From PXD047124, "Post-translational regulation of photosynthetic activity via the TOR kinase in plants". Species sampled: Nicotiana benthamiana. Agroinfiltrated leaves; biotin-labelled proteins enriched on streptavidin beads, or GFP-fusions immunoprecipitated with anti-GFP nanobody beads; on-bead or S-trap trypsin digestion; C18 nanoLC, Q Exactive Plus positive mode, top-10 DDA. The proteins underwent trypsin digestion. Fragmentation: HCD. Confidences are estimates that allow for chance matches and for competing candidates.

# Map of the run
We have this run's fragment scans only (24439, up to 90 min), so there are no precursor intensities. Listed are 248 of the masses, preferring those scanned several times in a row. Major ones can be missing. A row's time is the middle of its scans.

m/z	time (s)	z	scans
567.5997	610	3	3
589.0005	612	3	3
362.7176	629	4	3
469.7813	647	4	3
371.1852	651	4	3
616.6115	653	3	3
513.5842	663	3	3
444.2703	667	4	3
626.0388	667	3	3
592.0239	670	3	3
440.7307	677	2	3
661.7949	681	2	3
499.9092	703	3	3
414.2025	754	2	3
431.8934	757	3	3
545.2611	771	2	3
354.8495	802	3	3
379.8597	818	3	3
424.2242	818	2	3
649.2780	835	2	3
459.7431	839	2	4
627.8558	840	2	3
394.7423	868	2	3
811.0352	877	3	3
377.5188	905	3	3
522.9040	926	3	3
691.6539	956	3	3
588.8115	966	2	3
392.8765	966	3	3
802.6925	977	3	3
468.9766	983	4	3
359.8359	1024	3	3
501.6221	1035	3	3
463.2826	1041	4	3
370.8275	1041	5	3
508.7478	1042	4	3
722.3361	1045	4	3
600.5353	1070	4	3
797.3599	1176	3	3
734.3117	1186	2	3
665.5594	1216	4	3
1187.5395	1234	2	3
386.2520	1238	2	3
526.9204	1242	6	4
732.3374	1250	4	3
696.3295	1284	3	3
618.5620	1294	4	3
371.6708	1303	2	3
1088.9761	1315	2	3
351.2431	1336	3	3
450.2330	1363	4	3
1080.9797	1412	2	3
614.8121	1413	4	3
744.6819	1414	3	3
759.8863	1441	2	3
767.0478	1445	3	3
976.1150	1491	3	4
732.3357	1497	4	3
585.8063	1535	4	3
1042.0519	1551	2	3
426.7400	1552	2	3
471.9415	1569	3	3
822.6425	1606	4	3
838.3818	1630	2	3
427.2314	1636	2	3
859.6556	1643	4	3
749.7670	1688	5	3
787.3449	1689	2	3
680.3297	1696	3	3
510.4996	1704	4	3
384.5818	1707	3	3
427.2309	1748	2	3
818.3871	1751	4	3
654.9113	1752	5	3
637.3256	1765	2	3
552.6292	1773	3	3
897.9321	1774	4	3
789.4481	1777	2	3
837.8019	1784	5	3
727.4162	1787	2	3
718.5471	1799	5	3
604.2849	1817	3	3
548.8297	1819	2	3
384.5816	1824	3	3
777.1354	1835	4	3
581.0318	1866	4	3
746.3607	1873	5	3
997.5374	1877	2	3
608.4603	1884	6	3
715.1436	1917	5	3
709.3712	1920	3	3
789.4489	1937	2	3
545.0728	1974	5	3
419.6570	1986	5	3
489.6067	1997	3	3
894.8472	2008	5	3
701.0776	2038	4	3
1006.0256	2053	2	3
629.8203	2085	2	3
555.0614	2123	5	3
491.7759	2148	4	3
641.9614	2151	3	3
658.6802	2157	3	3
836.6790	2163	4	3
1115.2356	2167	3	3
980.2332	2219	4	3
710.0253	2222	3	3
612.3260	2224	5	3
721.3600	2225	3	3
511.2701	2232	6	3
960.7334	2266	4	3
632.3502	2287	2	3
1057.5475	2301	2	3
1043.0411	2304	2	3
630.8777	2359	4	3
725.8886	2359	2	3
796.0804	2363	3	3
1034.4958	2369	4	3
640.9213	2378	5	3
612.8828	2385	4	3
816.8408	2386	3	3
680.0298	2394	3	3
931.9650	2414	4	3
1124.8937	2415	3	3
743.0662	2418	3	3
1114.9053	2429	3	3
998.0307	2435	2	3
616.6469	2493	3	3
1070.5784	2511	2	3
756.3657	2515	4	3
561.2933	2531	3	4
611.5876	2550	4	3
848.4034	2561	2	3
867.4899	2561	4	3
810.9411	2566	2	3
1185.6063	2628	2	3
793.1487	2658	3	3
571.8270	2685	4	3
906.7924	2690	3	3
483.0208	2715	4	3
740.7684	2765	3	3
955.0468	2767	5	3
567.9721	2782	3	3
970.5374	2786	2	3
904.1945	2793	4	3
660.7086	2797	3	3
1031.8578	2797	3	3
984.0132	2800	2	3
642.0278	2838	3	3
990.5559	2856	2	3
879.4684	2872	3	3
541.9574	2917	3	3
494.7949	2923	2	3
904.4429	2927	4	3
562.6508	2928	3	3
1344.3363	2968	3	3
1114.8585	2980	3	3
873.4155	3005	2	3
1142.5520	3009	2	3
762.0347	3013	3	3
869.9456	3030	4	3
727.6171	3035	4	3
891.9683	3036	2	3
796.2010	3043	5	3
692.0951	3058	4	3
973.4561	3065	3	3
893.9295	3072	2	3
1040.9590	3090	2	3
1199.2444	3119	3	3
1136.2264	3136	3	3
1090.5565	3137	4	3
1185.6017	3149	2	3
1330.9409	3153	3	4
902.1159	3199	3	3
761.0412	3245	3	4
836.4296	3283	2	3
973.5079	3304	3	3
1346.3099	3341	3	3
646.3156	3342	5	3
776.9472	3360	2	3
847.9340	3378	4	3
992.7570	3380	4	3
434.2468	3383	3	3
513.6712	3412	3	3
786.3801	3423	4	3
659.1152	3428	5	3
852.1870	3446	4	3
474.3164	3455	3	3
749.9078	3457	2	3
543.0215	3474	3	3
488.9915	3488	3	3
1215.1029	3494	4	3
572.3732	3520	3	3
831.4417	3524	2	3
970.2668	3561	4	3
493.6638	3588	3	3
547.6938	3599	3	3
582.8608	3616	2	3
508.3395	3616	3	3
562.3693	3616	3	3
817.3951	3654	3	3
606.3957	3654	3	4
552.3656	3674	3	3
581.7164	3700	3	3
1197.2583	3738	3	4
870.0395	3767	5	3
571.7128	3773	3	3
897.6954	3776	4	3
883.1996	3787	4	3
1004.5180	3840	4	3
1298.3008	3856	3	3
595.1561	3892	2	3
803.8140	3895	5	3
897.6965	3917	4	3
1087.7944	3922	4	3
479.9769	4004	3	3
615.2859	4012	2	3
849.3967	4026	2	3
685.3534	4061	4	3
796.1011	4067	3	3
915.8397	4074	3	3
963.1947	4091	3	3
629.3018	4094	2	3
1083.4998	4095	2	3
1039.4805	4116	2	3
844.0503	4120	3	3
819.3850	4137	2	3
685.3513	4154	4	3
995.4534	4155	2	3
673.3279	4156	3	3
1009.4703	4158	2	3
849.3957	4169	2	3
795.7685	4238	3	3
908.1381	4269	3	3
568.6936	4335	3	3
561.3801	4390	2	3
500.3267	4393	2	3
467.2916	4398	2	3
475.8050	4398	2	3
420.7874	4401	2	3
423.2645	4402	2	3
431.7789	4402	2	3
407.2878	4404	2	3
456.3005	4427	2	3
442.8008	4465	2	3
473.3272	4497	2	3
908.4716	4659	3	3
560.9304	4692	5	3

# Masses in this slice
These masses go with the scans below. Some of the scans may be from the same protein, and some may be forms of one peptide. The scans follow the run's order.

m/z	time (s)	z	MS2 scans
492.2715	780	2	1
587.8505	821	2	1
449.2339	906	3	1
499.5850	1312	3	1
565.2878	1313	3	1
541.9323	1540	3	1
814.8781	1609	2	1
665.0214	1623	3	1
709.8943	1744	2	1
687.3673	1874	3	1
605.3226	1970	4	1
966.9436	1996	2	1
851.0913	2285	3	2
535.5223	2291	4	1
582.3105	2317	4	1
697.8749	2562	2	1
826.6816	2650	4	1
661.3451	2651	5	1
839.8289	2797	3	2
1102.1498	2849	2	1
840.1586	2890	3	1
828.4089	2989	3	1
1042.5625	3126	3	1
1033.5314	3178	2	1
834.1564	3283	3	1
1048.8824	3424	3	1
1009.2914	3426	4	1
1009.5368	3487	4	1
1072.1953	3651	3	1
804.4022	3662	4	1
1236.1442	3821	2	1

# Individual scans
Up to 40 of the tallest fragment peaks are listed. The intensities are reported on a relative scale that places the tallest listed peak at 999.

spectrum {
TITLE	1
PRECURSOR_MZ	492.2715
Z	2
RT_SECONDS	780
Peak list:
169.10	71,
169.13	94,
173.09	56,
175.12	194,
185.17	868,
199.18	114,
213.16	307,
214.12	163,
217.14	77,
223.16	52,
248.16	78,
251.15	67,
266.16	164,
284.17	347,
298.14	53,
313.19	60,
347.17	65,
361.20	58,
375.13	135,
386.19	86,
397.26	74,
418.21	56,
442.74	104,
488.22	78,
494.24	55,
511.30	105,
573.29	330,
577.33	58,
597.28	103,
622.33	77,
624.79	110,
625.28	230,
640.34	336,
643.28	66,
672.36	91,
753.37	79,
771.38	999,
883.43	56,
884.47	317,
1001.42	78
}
Interpretation: VLMENIHK [99%]
Peak labels: 771.38: y6, 185.17: a2, 284.17: y2, 640.34: y5, 884.47: y7, 213.16: b2, 266.16: y2-H2O, 375.13: internal MEN, 511.30: y4, 442.74: y7(2+), 386.19: y6(2+), 753.37: y6-H2O, 488.22: internal LMEN, 622.33: y5-H2O, 397.26: y3, 251.15: internal IH, 494.24: internal ENIH, 223.16: internal IH-CO

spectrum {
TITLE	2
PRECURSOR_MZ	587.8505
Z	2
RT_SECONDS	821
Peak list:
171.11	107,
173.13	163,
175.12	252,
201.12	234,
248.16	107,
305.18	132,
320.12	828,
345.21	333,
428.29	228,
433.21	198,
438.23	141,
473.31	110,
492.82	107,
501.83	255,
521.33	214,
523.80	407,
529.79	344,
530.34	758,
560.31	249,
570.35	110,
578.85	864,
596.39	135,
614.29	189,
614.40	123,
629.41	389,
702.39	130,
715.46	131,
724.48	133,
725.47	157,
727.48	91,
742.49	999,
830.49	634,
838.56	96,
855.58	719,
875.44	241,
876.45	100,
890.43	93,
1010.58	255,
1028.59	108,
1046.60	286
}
Interpretation: DGFIIRKPTK [99%]
Peak labels: 742.49: y6, 578.85: parent-H2O(2+), 320.12: b3, 530.34: internal FIIR, 855.58: y7, 830.49: b7, 629.41: y5, 345.21: y3, 1010.58: b9-H2O, 501.83: y8(2+), 428.29: y7(2+), 521.33: y9-H2O(2+), 433.21: b4, 725.47: y6-NH3, 724.48: y6-H2O, 702.39: b6, 473.31: y4, 1028.59: b9, 248.16: y2, 492.82: y8-H2O(2+)

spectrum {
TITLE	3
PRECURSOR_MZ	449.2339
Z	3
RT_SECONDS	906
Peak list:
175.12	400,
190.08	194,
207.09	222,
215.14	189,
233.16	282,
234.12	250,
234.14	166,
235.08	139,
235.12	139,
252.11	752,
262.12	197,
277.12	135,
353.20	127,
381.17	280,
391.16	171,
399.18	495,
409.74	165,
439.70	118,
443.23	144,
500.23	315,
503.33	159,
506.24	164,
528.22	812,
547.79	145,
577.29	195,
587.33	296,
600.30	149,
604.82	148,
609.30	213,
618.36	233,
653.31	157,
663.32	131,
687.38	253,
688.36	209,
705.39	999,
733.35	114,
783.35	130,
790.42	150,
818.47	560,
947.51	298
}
Interpretation: HNFELSDRISK [99%]
Peak labels: 705.39: y6, 528.22: b4, 252.11: b2, 818.47: y7, 399.18: b3, 500.23: b8(2+), 947.51: y8, 381.17: b3-H2O, 687.38: y6-H2O, 234.12: internal NF-CO, 618.36: y5, 688.36: y6-NH3, 262.12: internal NF, 391.16: internal NFE, 234.14: y2, 409.74: y7(2+), 503.33: y4, 600.30: b10(2+), 604.82: y10(2+), 547.79: y9(2+), 443.23: parent-H2O(3+), 235.08: b2-NH3, 277.12: internal FE, 353.20: y6(2+)

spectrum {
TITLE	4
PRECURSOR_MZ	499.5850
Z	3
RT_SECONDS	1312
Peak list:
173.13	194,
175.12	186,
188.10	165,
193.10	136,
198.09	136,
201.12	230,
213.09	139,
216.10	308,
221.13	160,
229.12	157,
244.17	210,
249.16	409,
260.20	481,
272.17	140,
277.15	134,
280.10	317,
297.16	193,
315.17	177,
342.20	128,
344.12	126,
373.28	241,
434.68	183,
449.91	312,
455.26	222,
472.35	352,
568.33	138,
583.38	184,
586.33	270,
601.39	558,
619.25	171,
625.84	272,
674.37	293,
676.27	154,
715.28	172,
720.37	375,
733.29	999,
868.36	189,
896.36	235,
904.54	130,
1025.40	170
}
Interpretation: SMREDGGYEVILK [99%]
Peak labels: 733.29: b7, 601.39: y5, 260.20: y2, 472.35: y4, 373.28: y3, 896.36: b8, 868.36: a8, 583.38: y5-H2O, 715.28: b7-H2O, 619.25: b5, 1025.40: b9, 676.27: b6, 342.20: internal EVI

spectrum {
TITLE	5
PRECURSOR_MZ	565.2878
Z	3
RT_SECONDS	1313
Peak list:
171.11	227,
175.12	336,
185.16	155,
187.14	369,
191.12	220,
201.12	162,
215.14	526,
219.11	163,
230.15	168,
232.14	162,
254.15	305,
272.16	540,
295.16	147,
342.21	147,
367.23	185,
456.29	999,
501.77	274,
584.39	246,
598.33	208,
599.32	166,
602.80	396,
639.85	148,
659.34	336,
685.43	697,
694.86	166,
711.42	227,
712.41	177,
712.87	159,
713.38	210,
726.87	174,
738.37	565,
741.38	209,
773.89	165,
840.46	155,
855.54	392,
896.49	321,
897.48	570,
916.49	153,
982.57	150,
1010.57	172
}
Interpretation: FASAISDSGEIRVEGR [99%]
Peak labels: 897.48: y8-H2O, 738.37: y14(2+), 272.16: internal SAI, 602.80: y11(2+), 175.12: y1, 659.34: y12(2+), 254.15: internal SAI-H2O, 501.77: y9(2+), 711.42: y6-H2O, 191.12: a2, 712.41: y6-NH3, 599.32: y5-NH3, 694.86: y13(2+), 773.89: y15(2+), 219.11: b2, 232.14: y2

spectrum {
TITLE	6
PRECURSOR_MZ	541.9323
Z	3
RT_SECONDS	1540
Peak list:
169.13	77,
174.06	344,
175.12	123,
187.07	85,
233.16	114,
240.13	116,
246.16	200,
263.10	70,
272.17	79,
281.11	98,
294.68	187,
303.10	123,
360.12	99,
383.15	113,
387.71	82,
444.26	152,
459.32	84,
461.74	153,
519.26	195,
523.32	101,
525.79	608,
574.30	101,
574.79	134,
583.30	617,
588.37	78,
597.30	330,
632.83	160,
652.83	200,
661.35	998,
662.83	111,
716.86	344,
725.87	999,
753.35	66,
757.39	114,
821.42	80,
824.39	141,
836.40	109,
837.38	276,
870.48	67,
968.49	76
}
Interpretation: [Acetyl]-MEGVDYLADERRK [99%]
Peak labels: 725.87: y12(2+), 661.35: y11(2+), 583.30: y9(2+), 525.79: y8(2+), 716.86: y12-H2O(2+), 174.06: b1, 652.83: y11-NH3(2+), 294.68: y4(2+), 632.83: y10(2+), 444.26: y7(2+), 574.79: y9-NH3(2+), 303.10: b2, 757.39: y6-NH3, 574.30: y9-H2O(2+), 360.12: b3, 187.07: internal EG, 459.32: y3, 387.71: y6(2+), 870.48: y7-NH3

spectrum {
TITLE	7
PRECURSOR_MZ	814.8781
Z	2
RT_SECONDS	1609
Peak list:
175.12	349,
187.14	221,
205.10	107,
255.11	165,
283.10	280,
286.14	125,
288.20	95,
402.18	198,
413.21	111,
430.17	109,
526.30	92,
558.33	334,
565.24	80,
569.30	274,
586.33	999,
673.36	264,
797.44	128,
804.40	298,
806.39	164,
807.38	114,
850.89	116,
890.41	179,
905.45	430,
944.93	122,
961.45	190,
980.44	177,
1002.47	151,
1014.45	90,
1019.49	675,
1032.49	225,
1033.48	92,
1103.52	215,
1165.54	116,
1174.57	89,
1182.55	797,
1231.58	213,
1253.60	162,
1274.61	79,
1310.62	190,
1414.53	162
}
Interpretation: FGNGAYNTMDNGVLR [99%]
Peak labels: 1182.55: y10, 1019.49: y9, 905.45: y8, 175.12: y1, 558.33: y5, 804.40: y7, 673.36: y6, 1310.62: y12, 1253.60: y11, 1002.47: y9-NH3, 1165.54: y10-NH3, 430.17: b5-NH3, 205.10: b2, 288.20: y2
Another precursor seems to contribute: VGELGAAAAGAFAMHEK/2 at m/z 815.41, with 286.14: b3, 413.21: y3, 890.41: y8, 961.45: y9, 1032.49: y10, 1103.52: y11, 1174.57: y12, 1231.58: y13

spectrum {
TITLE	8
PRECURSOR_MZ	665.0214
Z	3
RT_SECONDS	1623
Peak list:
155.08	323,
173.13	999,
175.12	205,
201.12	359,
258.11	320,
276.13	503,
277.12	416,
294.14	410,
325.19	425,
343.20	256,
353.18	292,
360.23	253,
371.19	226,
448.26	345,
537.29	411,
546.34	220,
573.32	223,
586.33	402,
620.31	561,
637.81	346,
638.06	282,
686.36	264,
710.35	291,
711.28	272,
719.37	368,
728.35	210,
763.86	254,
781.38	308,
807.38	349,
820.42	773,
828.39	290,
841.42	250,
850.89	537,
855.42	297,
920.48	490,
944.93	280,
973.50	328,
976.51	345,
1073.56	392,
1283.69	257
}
Interpretation: SLEDHKPLPGVTVGDIGMK [90%]
Peak labels: 173.13: a2, 820.42: y8, 620.31: y6, 920.48: b8, 537.29: y11(2+), 1073.56: y11, 719.37: y7, 201.12: b2, 448.26: y4, 976.51: y10, 710.35: b6, 1283.69: y13

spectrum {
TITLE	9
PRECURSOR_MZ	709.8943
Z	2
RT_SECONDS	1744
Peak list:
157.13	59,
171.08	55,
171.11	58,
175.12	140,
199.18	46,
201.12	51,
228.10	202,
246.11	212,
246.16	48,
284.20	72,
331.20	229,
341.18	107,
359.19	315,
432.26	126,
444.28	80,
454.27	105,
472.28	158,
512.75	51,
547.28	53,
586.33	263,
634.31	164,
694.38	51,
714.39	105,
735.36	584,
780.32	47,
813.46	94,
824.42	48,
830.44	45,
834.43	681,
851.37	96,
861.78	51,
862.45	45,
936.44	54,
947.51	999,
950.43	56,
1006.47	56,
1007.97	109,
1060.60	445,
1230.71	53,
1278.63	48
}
Interpretation: STGLILVTSDVSAR [99%]
Peak labels: 947.51: y9, 834.43: y8, 735.36: y7, 1060.60: y10, 359.19: b4, 331.20: a4, 246.11: b3, 228.10: b3-H2O, 634.31: y6, 472.28: b5, 175.12: y1, 432.26: y4, 341.18: b4-H2O, 454.27: b5-H2O, 444.28: a5, 284.20: internal GLI, 171.11: internal GL, 171.08: b2-H2O, 547.28: y5, 1230.71: y12, 201.12: internal VT, 246.16: y2

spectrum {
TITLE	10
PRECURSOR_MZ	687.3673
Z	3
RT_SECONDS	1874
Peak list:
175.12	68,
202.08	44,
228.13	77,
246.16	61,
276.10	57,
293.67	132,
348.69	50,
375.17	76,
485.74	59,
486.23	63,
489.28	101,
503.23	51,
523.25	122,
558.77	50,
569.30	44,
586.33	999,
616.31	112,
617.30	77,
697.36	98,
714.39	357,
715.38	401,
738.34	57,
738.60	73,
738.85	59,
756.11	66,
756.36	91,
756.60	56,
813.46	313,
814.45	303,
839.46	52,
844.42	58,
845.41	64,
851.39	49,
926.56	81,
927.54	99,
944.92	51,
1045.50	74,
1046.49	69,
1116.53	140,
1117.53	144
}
Interpretation: MQQLKSILSSSSFGSSSKR with an M+2 precursor [25%] or QASSSRELQC[Carbamidomethyl]VGRLEIAR [10%]
Peak labels for the first candidate: 715.38: y14(2+), 1116.53: y11, 175.12: y1, 558.77: y11(2+)

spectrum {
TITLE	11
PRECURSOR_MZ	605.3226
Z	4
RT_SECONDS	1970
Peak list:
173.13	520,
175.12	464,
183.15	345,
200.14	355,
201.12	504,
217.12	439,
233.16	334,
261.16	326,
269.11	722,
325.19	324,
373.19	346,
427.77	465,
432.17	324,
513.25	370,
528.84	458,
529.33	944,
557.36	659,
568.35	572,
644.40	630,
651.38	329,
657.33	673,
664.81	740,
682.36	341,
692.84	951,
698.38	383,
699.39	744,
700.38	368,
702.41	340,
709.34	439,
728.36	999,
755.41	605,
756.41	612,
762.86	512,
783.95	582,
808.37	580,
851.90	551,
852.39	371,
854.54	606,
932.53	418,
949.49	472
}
Interpretation: SDSHLTETRFDKFPLSPLSLK [60%]
Peak labels: 557.36: y5, 644.40: y6, 854.54: y8, 427.77: y8(2+), 709.34: b12(2+)

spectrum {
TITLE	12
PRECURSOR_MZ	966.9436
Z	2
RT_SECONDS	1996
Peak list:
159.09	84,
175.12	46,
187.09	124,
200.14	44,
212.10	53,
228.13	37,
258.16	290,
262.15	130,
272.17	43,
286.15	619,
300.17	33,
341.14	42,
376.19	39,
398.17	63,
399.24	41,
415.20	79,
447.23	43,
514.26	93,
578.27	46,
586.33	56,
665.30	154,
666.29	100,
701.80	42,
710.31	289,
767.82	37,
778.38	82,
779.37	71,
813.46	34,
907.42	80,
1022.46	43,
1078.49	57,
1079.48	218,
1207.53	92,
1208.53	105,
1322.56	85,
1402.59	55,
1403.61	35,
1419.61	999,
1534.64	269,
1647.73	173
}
Interpretation: VWLDPNEGN[Deamidated]EISMANSR [95%]
Peak labels: 1419.61: y13, 286.15: b2, 258.16: a2, 710.31: y13(2+), 1534.64: y14, 1079.48: y10, 1647.73: y15, 665.30: y6, 262.15: y2, 514.26: b4, 1322.56: y12, 159.09: immonium W, 778.38: y7, 415.20: internal WLD, 398.17: internal PNEG, 1402.59: y13-NH3, 212.10: internal PN, 578.27: y5, 175.12: y1, 447.23: y4, 1022.46: y9, 272.17: internal WL-CO, 701.80: y13-NH3(2+), 341.14: internal PNE, 399.24: b3, 376.19: y3, 767.82: y14(2+), 300.17: internal WL

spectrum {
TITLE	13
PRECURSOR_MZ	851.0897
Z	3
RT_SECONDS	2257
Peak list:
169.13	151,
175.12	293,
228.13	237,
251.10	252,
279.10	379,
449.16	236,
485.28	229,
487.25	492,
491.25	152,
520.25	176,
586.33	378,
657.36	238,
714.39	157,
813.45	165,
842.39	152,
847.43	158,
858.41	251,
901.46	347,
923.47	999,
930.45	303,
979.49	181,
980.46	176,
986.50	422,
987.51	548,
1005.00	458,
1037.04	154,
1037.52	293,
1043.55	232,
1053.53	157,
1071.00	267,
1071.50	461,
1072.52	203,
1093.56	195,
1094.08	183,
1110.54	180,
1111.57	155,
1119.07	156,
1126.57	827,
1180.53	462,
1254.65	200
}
Interpretation: YDSTLGIFDADVKPVGTDGISVD[Dehydrated]GK [30%] or YDSTLGIFDADVKPVGTDGIS[Dehydrated]VDGK [10%]
Peak labels for the first candidate: 1126.57: y12, 487.25: y5, 986.50: y20(2+), 279.10: b2, 901.46: y18(2+), 930.45: y10, 251.10: a2, 657.36: y7, 449.16: b4-H2O, 1254.65: y13, 1093.56: y22(2+)

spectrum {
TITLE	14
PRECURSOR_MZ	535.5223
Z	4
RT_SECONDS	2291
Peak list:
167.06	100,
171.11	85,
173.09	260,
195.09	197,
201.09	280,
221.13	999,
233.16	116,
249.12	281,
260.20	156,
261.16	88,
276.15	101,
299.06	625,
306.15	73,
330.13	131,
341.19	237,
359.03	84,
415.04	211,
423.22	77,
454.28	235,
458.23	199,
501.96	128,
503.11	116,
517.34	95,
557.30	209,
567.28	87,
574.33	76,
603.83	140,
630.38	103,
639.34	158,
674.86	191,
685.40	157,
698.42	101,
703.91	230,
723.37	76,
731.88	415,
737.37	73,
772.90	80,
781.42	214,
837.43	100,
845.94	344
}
Interpretation: TFAEEVNAAFREAADKELK [99%]
Peak labels: 221.13: a2, 731.88: y13(2+), 845.94: y15(2+), 249.12: b2, 201.09: internal AE, 173.09: internal AE-CO, 781.42: y14(2+), 674.86: y12(2+), 639.34: y11(2+), 260.20: y2, 603.83: y10(2+), 330.13: internal AEE, 837.43: y15-NH3(2+), 517.34: y4, 772.90: y14-NH3(2+), 723.37: y13-NH3(2+)

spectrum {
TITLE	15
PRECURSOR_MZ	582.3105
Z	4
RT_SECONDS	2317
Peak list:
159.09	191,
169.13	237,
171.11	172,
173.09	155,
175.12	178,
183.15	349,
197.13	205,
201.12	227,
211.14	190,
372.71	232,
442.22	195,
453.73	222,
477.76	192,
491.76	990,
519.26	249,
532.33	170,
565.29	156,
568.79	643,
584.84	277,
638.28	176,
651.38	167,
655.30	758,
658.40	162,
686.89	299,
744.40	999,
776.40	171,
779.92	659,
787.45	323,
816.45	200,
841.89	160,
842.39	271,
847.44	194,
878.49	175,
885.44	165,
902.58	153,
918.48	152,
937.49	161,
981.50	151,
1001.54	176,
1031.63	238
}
Interpretation: PLNQSDIADGFHEYIRPLLK [99%]
Peak labels: 744.40: y12(2+), 655.30: b6, 779.92: y13(2+), 183.15: a2, 686.89: y11(2+), 584.84: y9(2+), 842.39: b15-NH3(2+), 1031.63: y8, 211.14: b2, 1001.54: y17(2+), 638.28: b6-NH3, 937.49: y16(2+), 841.89: b15-H2O(2+), 902.58: y7

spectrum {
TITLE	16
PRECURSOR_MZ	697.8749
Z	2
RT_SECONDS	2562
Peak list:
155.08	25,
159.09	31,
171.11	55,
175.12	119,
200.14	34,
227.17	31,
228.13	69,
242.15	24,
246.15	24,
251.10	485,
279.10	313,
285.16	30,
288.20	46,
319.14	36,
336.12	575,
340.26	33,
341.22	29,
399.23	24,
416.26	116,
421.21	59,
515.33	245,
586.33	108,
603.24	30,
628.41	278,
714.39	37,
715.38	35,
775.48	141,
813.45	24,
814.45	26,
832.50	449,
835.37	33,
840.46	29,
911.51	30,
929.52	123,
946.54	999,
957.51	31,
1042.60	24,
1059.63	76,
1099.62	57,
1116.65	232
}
Interpretation: DYGINGFIVQLR [99%]
Peak labels: 946.54: y8, 336.12: b3, 251.10: a2, 832.50: y7, 279.10: b2, 628.41: y5, 515.33: y4, 1116.65: y10, 775.48: y6, 929.52: y8-NH3, 175.12: y1, 416.26: y3, 1059.63: y9, 228.13: internal IN, 1099.62: y10-NH3, 171.11: internal GI, 288.20: y2, 319.14: internal NGF, 200.14: internal IN-CO, 285.16: internal GIN, 603.24: b6-NH3, 341.22: internal IVQ, 1042.60: y9-NH3, 242.15: internal QL, 399.23: y3-NH3

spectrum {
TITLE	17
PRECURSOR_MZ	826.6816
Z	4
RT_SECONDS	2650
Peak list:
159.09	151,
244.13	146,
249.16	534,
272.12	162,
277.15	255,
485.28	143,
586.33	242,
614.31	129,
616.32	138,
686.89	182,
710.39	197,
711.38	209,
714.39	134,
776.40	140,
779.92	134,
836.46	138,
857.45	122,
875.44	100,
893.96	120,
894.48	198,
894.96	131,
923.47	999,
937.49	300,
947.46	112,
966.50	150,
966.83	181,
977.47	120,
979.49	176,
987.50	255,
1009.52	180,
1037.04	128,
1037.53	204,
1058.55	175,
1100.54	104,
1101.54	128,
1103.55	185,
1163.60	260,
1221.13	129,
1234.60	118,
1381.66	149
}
Interpretation: LYEAAWKDPLNQSDIADGFHEYIRPLLK with an M+1 precursor [90%]
Peak labels: 249.16: a2, 937.49: y16(2+), 1163.60: y20(2+), 277.15: b2, 686.89: y11(2+), 1009.52: y26(3+), 1058.55: y18(2+), 272.12: internal EAA, 159.09: immonium W, 966.50: y25(3+), 836.46: y14(2+), 779.92: y13(2+), 1221.13: y21(2+), 893.96: y15(2+), 977.47: b8

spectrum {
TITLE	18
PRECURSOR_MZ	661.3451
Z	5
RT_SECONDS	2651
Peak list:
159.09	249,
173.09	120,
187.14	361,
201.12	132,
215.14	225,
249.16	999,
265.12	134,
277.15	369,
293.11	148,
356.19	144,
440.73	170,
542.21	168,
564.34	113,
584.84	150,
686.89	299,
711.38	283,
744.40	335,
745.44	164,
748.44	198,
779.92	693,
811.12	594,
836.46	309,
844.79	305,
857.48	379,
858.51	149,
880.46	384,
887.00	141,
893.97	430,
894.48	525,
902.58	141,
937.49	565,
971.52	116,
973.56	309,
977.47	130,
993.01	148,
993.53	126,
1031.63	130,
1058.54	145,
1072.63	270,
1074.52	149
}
Compared with scan 15, this peptide measures about 976.48 Da heavier. Recurring here: scan 15's y7, y8, y9(2+), y11(2+), y12(2+), y13(2+) and y16(2+).
Interpretation: LYEAAWKDPLNQSDIADGFHEYIRPLLK [99%]
Peak labels: 249.16: a2, 779.92: y13(2+), 937.49: y16(2+), 894.48: y15(2+) iso1, 893.97: y15(2+), 277.15: b2, 187.14: y3(2+), 744.40: y12(2+), 836.46: y14(2+), 686.89: y11(2+), 159.09: immonium W, 584.84: y9(2+), 1074.52: b9, 993.01: y17-NH3(2+), 293.11: internal YE, 1058.54: y18(2+), 356.19: internal LNQ, 902.58: y7, 265.12: internal YE-CO, 1031.63: y8, 977.47: b8

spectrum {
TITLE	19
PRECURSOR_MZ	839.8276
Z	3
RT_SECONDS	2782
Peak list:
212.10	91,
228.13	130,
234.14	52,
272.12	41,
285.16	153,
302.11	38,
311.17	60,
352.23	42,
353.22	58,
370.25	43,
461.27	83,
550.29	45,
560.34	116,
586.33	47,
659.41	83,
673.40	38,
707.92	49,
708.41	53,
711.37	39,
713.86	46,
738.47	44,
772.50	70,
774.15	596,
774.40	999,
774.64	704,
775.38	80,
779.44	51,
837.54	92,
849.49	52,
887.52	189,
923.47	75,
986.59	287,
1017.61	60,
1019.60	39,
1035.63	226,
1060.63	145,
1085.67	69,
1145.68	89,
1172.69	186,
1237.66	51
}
Interpretation: LNGIALRVPTPNVSVVDLVVQVSK [99%]
Peak labels: 986.59: y9, 1035.63: b10, 887.52: y8, 1172.69: y11, 285.16: b3, 1060.63: y20(2+), 228.13: b2, 560.34: y5, 837.54: b8, 212.10: internal PN, 1145.68: y22(2+), 461.27: y4, 659.41: y6, 772.50: y7, 1085.67: y10, 1017.61: b10-H2O, 311.17: internal PNV, 708.41: b14-NH3(2+), 234.14: y2, 707.92: b14-H2O(2+), 738.47: b7, 673.40: b13(2+)

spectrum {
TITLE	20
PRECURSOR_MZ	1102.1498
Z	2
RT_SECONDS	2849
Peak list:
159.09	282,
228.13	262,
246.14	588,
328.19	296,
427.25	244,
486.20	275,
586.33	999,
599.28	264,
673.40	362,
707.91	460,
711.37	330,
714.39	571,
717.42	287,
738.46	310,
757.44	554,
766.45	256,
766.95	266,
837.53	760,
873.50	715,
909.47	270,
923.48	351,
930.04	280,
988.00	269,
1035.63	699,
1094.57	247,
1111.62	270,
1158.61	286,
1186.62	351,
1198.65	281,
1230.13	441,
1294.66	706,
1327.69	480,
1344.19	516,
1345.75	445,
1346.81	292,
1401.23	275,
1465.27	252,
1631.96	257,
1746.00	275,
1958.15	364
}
Relative to scan 19, this peptide measures about 314.18 Da lighter. The peaks in common include that scan's b2, b7, b8, b10 and b13(2+).
Interpretation: LNGIALRVPTPNVSVVDLVVQ [90%]
Peak labels: 837.53: b8, 873.50: b17(2+), 1035.63: b10, 246.14: y2, 757.44: b15-H2O(2+), 707.91: b14-H2O(2+), 1958.15: b19, 673.40: b13(2+), 738.46: b7, 328.19: y3-NH3, 930.04: b18(2+), 1746.00: b17, 766.95: b15(2+) iso1, 228.13: b2, 766.45: b15(2+), 427.25: internal VVDL

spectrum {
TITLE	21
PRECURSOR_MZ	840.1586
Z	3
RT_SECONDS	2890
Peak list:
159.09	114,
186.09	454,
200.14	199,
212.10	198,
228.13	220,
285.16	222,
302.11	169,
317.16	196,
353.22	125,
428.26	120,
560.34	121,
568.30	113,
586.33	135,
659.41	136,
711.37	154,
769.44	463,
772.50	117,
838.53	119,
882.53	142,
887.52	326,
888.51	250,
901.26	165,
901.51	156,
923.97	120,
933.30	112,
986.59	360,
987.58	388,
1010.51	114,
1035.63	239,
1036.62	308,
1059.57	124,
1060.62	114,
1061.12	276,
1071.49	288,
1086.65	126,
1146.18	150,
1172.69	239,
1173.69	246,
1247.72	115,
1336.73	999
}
Relative to scan 19, this peptide measures about 0.99 Da heavier. The peaks in common include that scan's b3, b10, y5, y6, y7, y8, y9 and y11. Shifted by that mass, divided by the ion's charge: scan 19's y20(2+) to 1061.12, y22(2+) to 1146.18.
Interpretation: LNGIALRVPTPN[Deamidated]VSVVDLVVQVSK [75%]
Peak labels: 987.58: y9 iso1, 986.59: y9, 887.52: y8, 1061.12: y20(2+), 1173.69: y11 iso1, 1035.63: b10, 1172.69: y11, 285.16: b3, 228.13: b2, 200.14: a2, 1146.18: y22(2+), 659.41: y6, 560.34: y5, 772.50: y7, 1247.72: b12

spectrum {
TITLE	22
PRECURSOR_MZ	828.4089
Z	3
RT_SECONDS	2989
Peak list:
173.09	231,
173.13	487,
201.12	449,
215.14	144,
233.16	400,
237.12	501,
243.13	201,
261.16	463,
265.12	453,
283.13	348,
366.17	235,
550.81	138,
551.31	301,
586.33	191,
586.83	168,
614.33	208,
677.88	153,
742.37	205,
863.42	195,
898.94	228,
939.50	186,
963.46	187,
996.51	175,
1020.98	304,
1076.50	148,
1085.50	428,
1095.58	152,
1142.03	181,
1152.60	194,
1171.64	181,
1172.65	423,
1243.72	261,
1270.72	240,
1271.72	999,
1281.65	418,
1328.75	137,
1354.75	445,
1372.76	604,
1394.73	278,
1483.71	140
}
Interpretation: SLIEDEAELSDWVSGLRSDSFK [90%]
Peak labels: 173.13: a2, 201.12: b2, 1085.50: y19(2+), 1281.65: y11, 1020.98: y18(2+), 898.94: y16(2+), 863.42: y15(2+), 963.46: y17(2+), 1142.03: y20(2+), 996.51: y9, 1095.58: y10, 1076.50: y19-H2O(2+), 1483.71: y13

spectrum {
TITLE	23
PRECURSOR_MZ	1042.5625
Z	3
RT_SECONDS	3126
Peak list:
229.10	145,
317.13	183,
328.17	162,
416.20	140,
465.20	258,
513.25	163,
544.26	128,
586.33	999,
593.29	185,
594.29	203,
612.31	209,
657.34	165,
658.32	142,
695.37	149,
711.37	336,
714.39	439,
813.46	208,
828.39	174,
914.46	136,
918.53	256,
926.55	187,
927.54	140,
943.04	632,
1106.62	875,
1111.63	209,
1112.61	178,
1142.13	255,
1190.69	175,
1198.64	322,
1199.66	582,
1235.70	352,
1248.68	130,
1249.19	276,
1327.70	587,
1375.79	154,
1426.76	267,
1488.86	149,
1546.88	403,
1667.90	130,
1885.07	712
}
Interpretation: GELSATAVNAPMVPAEVLSELKPYVVLAEK [60%]
Peak labels: 1106.62: y20(2+), 1885.07: y17, 943.04: y17(2+), 711.37: b8-H2O, 1249.19: y23(2+) iso1, 918.53: y8, 1142.13: y21(2+), 612.31: b7-H2O, 328.17: internal PMV, 1375.79: y12, 1488.86: y13, 914.46: b10, 1248.68: y23(2+)

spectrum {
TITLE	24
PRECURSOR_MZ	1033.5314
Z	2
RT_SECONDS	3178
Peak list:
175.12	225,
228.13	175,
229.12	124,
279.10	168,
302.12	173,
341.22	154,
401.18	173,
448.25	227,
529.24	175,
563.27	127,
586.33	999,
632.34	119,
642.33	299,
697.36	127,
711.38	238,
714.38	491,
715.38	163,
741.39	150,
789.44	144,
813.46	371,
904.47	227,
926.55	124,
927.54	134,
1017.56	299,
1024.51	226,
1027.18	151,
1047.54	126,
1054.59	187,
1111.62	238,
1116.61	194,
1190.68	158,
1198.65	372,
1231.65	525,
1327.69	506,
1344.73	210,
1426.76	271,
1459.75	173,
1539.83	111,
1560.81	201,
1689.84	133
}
Interpretation: YDVKTDIDVLDLLDTATR [90%]
Peak labels: 1231.65: y11, 1327.69: y12-NH3, 1017.56: y9, 904.47: y8, 448.25: y4, 1024.51: parent-H2O(2+), 175.12: y1, 1344.73: y12, 1560.81: y14, 1116.61: y10, 1459.75: y13, 279.10: b2, 789.44: y7, 563.27: y5

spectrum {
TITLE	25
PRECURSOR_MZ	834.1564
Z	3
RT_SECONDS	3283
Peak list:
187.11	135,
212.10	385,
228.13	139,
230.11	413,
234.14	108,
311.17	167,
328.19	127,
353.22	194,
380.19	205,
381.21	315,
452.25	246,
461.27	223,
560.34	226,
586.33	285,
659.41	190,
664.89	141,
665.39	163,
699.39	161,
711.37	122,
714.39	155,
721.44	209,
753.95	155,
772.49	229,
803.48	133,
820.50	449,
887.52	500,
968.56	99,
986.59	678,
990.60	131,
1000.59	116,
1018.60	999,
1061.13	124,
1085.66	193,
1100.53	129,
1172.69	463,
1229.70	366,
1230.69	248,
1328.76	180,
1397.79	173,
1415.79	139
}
Interpretation: LN[Ammonia-loss]GIALRVPTPNVSVVDLVVQVSK [40%]
Peak labels: 1018.60: b10, 986.59: y9, 887.52: y8, 1172.69: y11, 820.50: b8, 212.10: internal PN, 1229.70: b12, 381.21: b4, 452.25: b5, 772.49: y7, 560.34: y5, 461.27: y4, 721.44: b7, 353.22: a4, 1085.66: y10, 659.41: y6, 1328.76: b13, 1397.79: b14-H2O, 311.17: internal PNV, 665.39: b13(2+) iso1, 699.39: b14-H2O(2+), 664.89: b13(2+), 228.13: internal VQ, 1415.79: b14, 187.11: internal VS, 803.48: b8-NH3, 328.19: internal VDL, 1000.59: b10-H2O, 234.14: y2, 968.56: y18(2+)

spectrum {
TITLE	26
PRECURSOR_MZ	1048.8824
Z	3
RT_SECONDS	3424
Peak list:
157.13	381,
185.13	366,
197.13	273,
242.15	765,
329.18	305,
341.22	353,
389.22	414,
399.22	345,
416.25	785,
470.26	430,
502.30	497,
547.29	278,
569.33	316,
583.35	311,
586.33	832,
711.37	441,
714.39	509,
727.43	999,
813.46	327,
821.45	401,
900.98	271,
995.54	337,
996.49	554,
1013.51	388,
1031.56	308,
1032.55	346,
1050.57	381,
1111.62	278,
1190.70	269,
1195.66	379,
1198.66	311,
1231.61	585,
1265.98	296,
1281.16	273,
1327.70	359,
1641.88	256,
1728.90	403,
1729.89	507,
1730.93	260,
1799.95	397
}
Interpretation: AIGVELVSFDEALASADFISLHMPLTPATK with an M+1 precursor [90%]
Peak labels: 727.43: y7, 416.25: y4, 242.15: b3, 1231.61: b12, 1729.89: y16 iso1, 470.26: b5, 1728.90: y16, 821.45: y15(2+), 1799.95: y17, 157.13: a2, 1195.66: y11, 185.13: b2, 341.22: b4, 399.22: y4-NH3, 995.54: y9, 583.35: b6, 1031.56: b10, 1281.16: y24(2+), 1641.88: y15

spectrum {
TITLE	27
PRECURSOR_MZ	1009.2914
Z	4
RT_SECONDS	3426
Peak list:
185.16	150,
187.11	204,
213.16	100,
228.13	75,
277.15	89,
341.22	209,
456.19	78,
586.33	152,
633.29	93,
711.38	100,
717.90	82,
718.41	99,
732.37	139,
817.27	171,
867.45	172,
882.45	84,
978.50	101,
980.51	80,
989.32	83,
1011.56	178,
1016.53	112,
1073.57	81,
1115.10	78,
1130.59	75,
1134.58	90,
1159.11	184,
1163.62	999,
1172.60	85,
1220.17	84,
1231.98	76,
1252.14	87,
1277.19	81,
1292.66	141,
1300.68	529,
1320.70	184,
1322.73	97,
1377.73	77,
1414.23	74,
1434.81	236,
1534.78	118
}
Interpretation: VIQVVSDRNPVNLPWGDLGIDLVIEGTGVFVDREGAGK [90%]
Peak labels: 1300.68: y25(2+), 1434.81: b13, 341.22: b3, 187.11: y2-NH3, 1159.11: y23(2+), 1011.56: b9, 867.45: y25(3+), 185.16: a2, 1292.66: y13, 732.37: y7, 1534.78: y15, 1016.53: y20(2+), 978.50: y9, 213.16: b2, 718.41: b13(2+) iso1, 1134.58: y11, 1252.14: y24(2+), 717.90: b13(2+), 456.19: internal PWGD, 1231.98: y35(3+), 1130.59: y22(2+), 228.13: internal QV, 1414.23: y27(2+)

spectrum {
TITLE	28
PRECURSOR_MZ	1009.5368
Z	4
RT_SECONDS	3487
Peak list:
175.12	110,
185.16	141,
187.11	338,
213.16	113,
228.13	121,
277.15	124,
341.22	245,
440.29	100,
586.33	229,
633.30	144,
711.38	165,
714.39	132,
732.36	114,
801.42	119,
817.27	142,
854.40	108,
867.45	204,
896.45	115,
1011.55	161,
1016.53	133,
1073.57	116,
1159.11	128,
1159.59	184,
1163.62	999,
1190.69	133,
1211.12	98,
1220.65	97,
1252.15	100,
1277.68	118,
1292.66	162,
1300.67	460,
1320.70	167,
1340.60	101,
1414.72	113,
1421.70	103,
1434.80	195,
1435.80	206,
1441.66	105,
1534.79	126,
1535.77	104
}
Interpretation: VIQVVSDRNPVN[Deamidated]LPWGDLGIDLVIEGTGVFVDREGAGK [40%] or VIQVVSDRNPVNLPWGDLGIDLVIEGTGVFVDREGAGK with an M+1 precursor [35%] or VIQVVSDRN[Deamidated]PVNLPWGDLGIDLVIEGTGVFVDREGAGK [5%]
Peak labels for the first candidate: 1300.67: y25(2+), 187.11: y2-NH3, 341.22: b3, 1435.80: b13, 867.45: y25(3+), 1292.66: y13, 1011.55: b9, 185.16: a2, 1016.53: y20(2+), 1159.11: y23(2+), 1534.79: y15, 228.13: internal QV, 732.36: y7, 1414.72: y27(2+), 213.16: b2, 1421.70: y14, 1252.15: y24(2+), 440.29: b4

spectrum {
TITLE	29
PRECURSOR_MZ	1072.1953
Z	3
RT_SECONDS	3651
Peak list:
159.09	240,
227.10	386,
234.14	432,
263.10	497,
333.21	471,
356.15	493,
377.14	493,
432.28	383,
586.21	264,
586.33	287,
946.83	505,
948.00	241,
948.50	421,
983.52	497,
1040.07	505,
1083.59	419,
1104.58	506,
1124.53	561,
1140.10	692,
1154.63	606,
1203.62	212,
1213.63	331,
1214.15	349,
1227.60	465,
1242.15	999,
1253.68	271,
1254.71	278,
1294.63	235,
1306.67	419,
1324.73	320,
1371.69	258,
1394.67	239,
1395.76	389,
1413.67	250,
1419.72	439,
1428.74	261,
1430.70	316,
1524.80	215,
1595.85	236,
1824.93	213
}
Interpretation: FDNPEEGFAELAADLAEAAVAHC[Carbamidomethyl]QLIVVSK [99%]
Peak labels: 1242.15: y24(2+), 1140.10: y22(2+), 1154.63: y10, 1104.58: y21(2+), 1040.07: y20(2+), 263.10: b2, 983.52: y19(2+), 356.15: internal PEE, 377.14: b3, 333.21: y3, 1419.72: y27(2+), 234.14: y2, 948.50: y18(2+) iso1, 1083.59: y9, 1306.67: y25(2+), 1395.76: y13, 227.10: internal PE, 432.28: y4, 1213.63: y23(2+), 1324.73: y12, 1253.68: y11, 586.21: b5-NH3, 948.00: y18(2+), 1595.85: y15, 1524.80: y14

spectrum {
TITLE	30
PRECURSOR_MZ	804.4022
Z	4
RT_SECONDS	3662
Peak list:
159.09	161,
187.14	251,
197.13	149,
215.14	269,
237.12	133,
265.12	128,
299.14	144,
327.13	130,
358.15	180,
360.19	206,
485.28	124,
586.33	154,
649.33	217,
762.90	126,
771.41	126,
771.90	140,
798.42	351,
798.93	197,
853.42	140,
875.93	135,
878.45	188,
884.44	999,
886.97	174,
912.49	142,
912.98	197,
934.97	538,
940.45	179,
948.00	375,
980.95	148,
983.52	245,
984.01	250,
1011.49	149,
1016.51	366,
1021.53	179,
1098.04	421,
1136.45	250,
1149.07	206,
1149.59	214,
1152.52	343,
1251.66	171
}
Interpretation: FDNPEEGFAELAADLAEAAVAHC[Carbamidomethyl]QLIVVSK [60%]
Peak labels: 948.00: y18(2+), 798.42: y15(2+), 1136.45: b10, 983.52: y19(2+), 912.49: y17(2+), 762.90: y14(2+)

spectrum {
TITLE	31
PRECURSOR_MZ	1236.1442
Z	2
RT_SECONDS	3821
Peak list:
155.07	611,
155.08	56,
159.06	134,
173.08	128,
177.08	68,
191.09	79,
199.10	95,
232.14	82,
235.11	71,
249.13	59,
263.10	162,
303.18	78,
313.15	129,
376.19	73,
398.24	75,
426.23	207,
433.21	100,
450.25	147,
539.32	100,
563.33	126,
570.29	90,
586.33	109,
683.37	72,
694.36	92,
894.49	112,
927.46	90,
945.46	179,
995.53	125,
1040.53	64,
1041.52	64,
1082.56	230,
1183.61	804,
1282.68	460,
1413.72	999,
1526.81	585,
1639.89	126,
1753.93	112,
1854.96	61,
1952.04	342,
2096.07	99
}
Interpretation: DFIGSPTNLIMVTSTSLMLFAGR [99%]
Peak labels: 1413.72: y13, 1183.61: y11, 1526.81: y14, 1282.68: y12, 1952.04: y18, 1082.56: y10, 426.23: internal PTNL, 945.46: b9, 263.10: b2, 450.25: y4, 313.15: internal PTN, 563.33: y5, 1639.89: y15, 995.53: y9, 894.49: y8, 1753.93: y16, 433.21: b4, 539.32: internal PTNLI, 2096.07: y20, 694.36: y6, 927.46: b9-H2O, 232.14: y2, 303.18: y3, 376.19: b3, 235.11: a2, 1040.53: b10-H2O, 1041.52: b10-NH3, 1854.96: y17

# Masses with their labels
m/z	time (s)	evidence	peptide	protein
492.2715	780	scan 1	VLMENIHK	Ribosomal protein L19 (A0A1U7WJF7)
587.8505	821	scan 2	DGFIIRKPTK	Ribosomal protein L19 (A0A1U7WJF7)
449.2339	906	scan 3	HNFELSDRISK	a variant or close relative of Acyl-coenzyme A oxidase (A0A1U7X3Q7)
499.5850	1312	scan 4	SMREDGGYEVILK	Glutamine synthetase (A0A1U7X8J9)
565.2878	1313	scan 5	FASAISDSGEIRVEGR	D-3-phosphoglycerate dehydrogenase (A0A1U7UZI5)
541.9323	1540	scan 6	[Acetyl]-MEGVDYLADERRK	Acyl-coenzyme A oxidase (A0A1U7X3Q7)
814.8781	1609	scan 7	FGNGAYNTMDNGVLR	Acyl-coenzyme A oxidase (A0A1U7X3Q7)
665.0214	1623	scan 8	SLEDHKPLPGVTVGDIGMK	Acyl-coenzyme A oxidase (A0A1U7X3Q7)
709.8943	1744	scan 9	STGLILVTSDVSAR	ATP-dependent RNA helicase (A0A1S3YXI7)
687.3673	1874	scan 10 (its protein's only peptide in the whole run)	MQQLKSILSSSSFGSSSKR with an M+2 precursor (only a guess)	Respiratory burst oxidase homolog protein E-like (A0A1U7VV26), if the peptide is right (rests on one peptide)
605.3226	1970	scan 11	SDSHLTETRFDKFPLSPLSLK (uncertain)	ATP-dependent RNA helicase (A0A1S3YXI7), if the peptide is right
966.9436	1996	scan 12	VWLDPNEGN[Deamidated]EISMANSR	Ribosomal protein L19 (A0A1U7WJF7)
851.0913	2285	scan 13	YDSTLGIFDADVKPVGTDGISVD[Dehydrated]GK (only a guess)	GAPA, if the peptide is right
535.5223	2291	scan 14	TFAEEVNAAFREAADKELK	GAPA
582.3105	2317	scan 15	PLNQSDIADGFHEYIRPLLK	Acyl-coenzyme A oxidase (A0A1U7X3Q7)
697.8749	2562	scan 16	DYGINGFIVQLR	Acyl-coenzyme A oxidase (A0A1U7X3Q7)
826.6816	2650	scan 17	LYEAAWKDPLNQSDIADGFHEYIRPLLK with an M+1 precursor	Acyl-coenzyme A oxidase (A0A1U7X3Q7)
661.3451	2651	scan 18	LYEAAWKDPLNQSDIADGFHEYIRPLLK	Acyl-coenzyme A oxidase (A0A1U7X3Q7)
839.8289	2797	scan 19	LNGIALRVPTPNVSVVDLVVQVSK	a variant or close relative of GAPA
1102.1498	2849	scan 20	LNGIALRVPTPNVSVVDLVVQ	a variant or close relative of GAPA
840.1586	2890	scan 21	LNGIALRVPTPN[Deamidated]VSVVDLVVQVSK (uncertain)	a variant or close relative of GAPA, if the peptide is right
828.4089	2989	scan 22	SLIEDEAELSDWVSGLRSDSFK	ATP-dependent RNA helicase (A0A1S3YXI7)
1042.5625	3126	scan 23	GELSATAVNAPMVPAEVLSELKPYVVLAEK (uncertain)	D-3-phosphoglycerate dehydrogenase (A0A1U7UZI5), if the peptide is right
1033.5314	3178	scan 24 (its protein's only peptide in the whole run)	YDVKTDIDVLDLLDTATR	Universal stress protein A-like protein (A0A1U7V983) (rests on one peptide)
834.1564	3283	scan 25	LN[Ammonia-loss]GIALRVPTPNVSVVDLVVQVSK (only a guess)	a variant or close relative of GAPA, if the peptide is right
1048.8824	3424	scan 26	AIGVELVSFDEALASADFISLHMPLTPATK with an M+1 precursor	D-3-phosphoglycerate dehydrogenase (A0A1U7UZI5)
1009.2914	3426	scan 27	VIQVVSDRNPVNLPWGDLGIDLVIEGTGVFVDREGAGK	GAPA
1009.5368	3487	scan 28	VIQVVSDRNPVN[Deamidated]LPWGDLGIDLVIEGTGVFVDREGAGK (modification uncertain)	GAPA
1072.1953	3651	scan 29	FDNPEEGFAELAADLAEAAVAHC[Carbamidomethyl]QLIVVSK	Acyl-coenzyme A oxidase (A0A1U7X3Q7)
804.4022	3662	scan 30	FDNPEEGFAELAADLAEAAVAHC[Carbamidomethyl]QLIVVSK (uncertain)	Acyl-coenzyme A oxidase (A0A1U7X3Q7), if the peptide is right
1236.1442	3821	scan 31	DFIGSPTNLIMVTSTSLMLFAGR	Photosystem I reaction center subunit psaK, chloroplastic (A0A1U7XDS8)

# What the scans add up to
- Scans 1, 2 and 12: 3 peptides of Ribosomal protein L19 (LOC104224431, A0A1U7WJF7, Nicotiana sylvestris). These scans cover residues 22-38, 47-56 and 137-144 of its 214 residues.
- Scans 3, 6, 7, 8, 15, 16, 17, 18 and 29: 8 peptides of Acyl-coenzyme A oxidase (LOC104233747, A0A1U7X3Q7, Nicotiana sylvestris) or of its close relatives. Scan 30 may belong here too.
- Scans 5 and 26: 2 peptides of D-3-phosphoglycerate dehydrogenase (LOC104210880, A0A1U7UZI5, Nicotiana sylvestris). These scans cover residues 235-264 and 487-502 of its 598 residues. Scan 23 may belong here too.
- Scans 9 and 22: 2 peptides of ATP-dependent RNA helicase (LOC107780767, A0A1S3YXI7, Nicotiana tabacum). These scans cover residues 88-109 and 714-727 of its 875 residues. Scan 11 may belong here too.
- Scans 14, 19, 20, 27 and 28: 4 peptides of Glyceraldehyde-3-phosphate dehydrogenase A, chloroplastic (GAPA, P09043, Nicotiana tabacum) or of its close relatives. Scans 13, 21 and 25 may belong here too.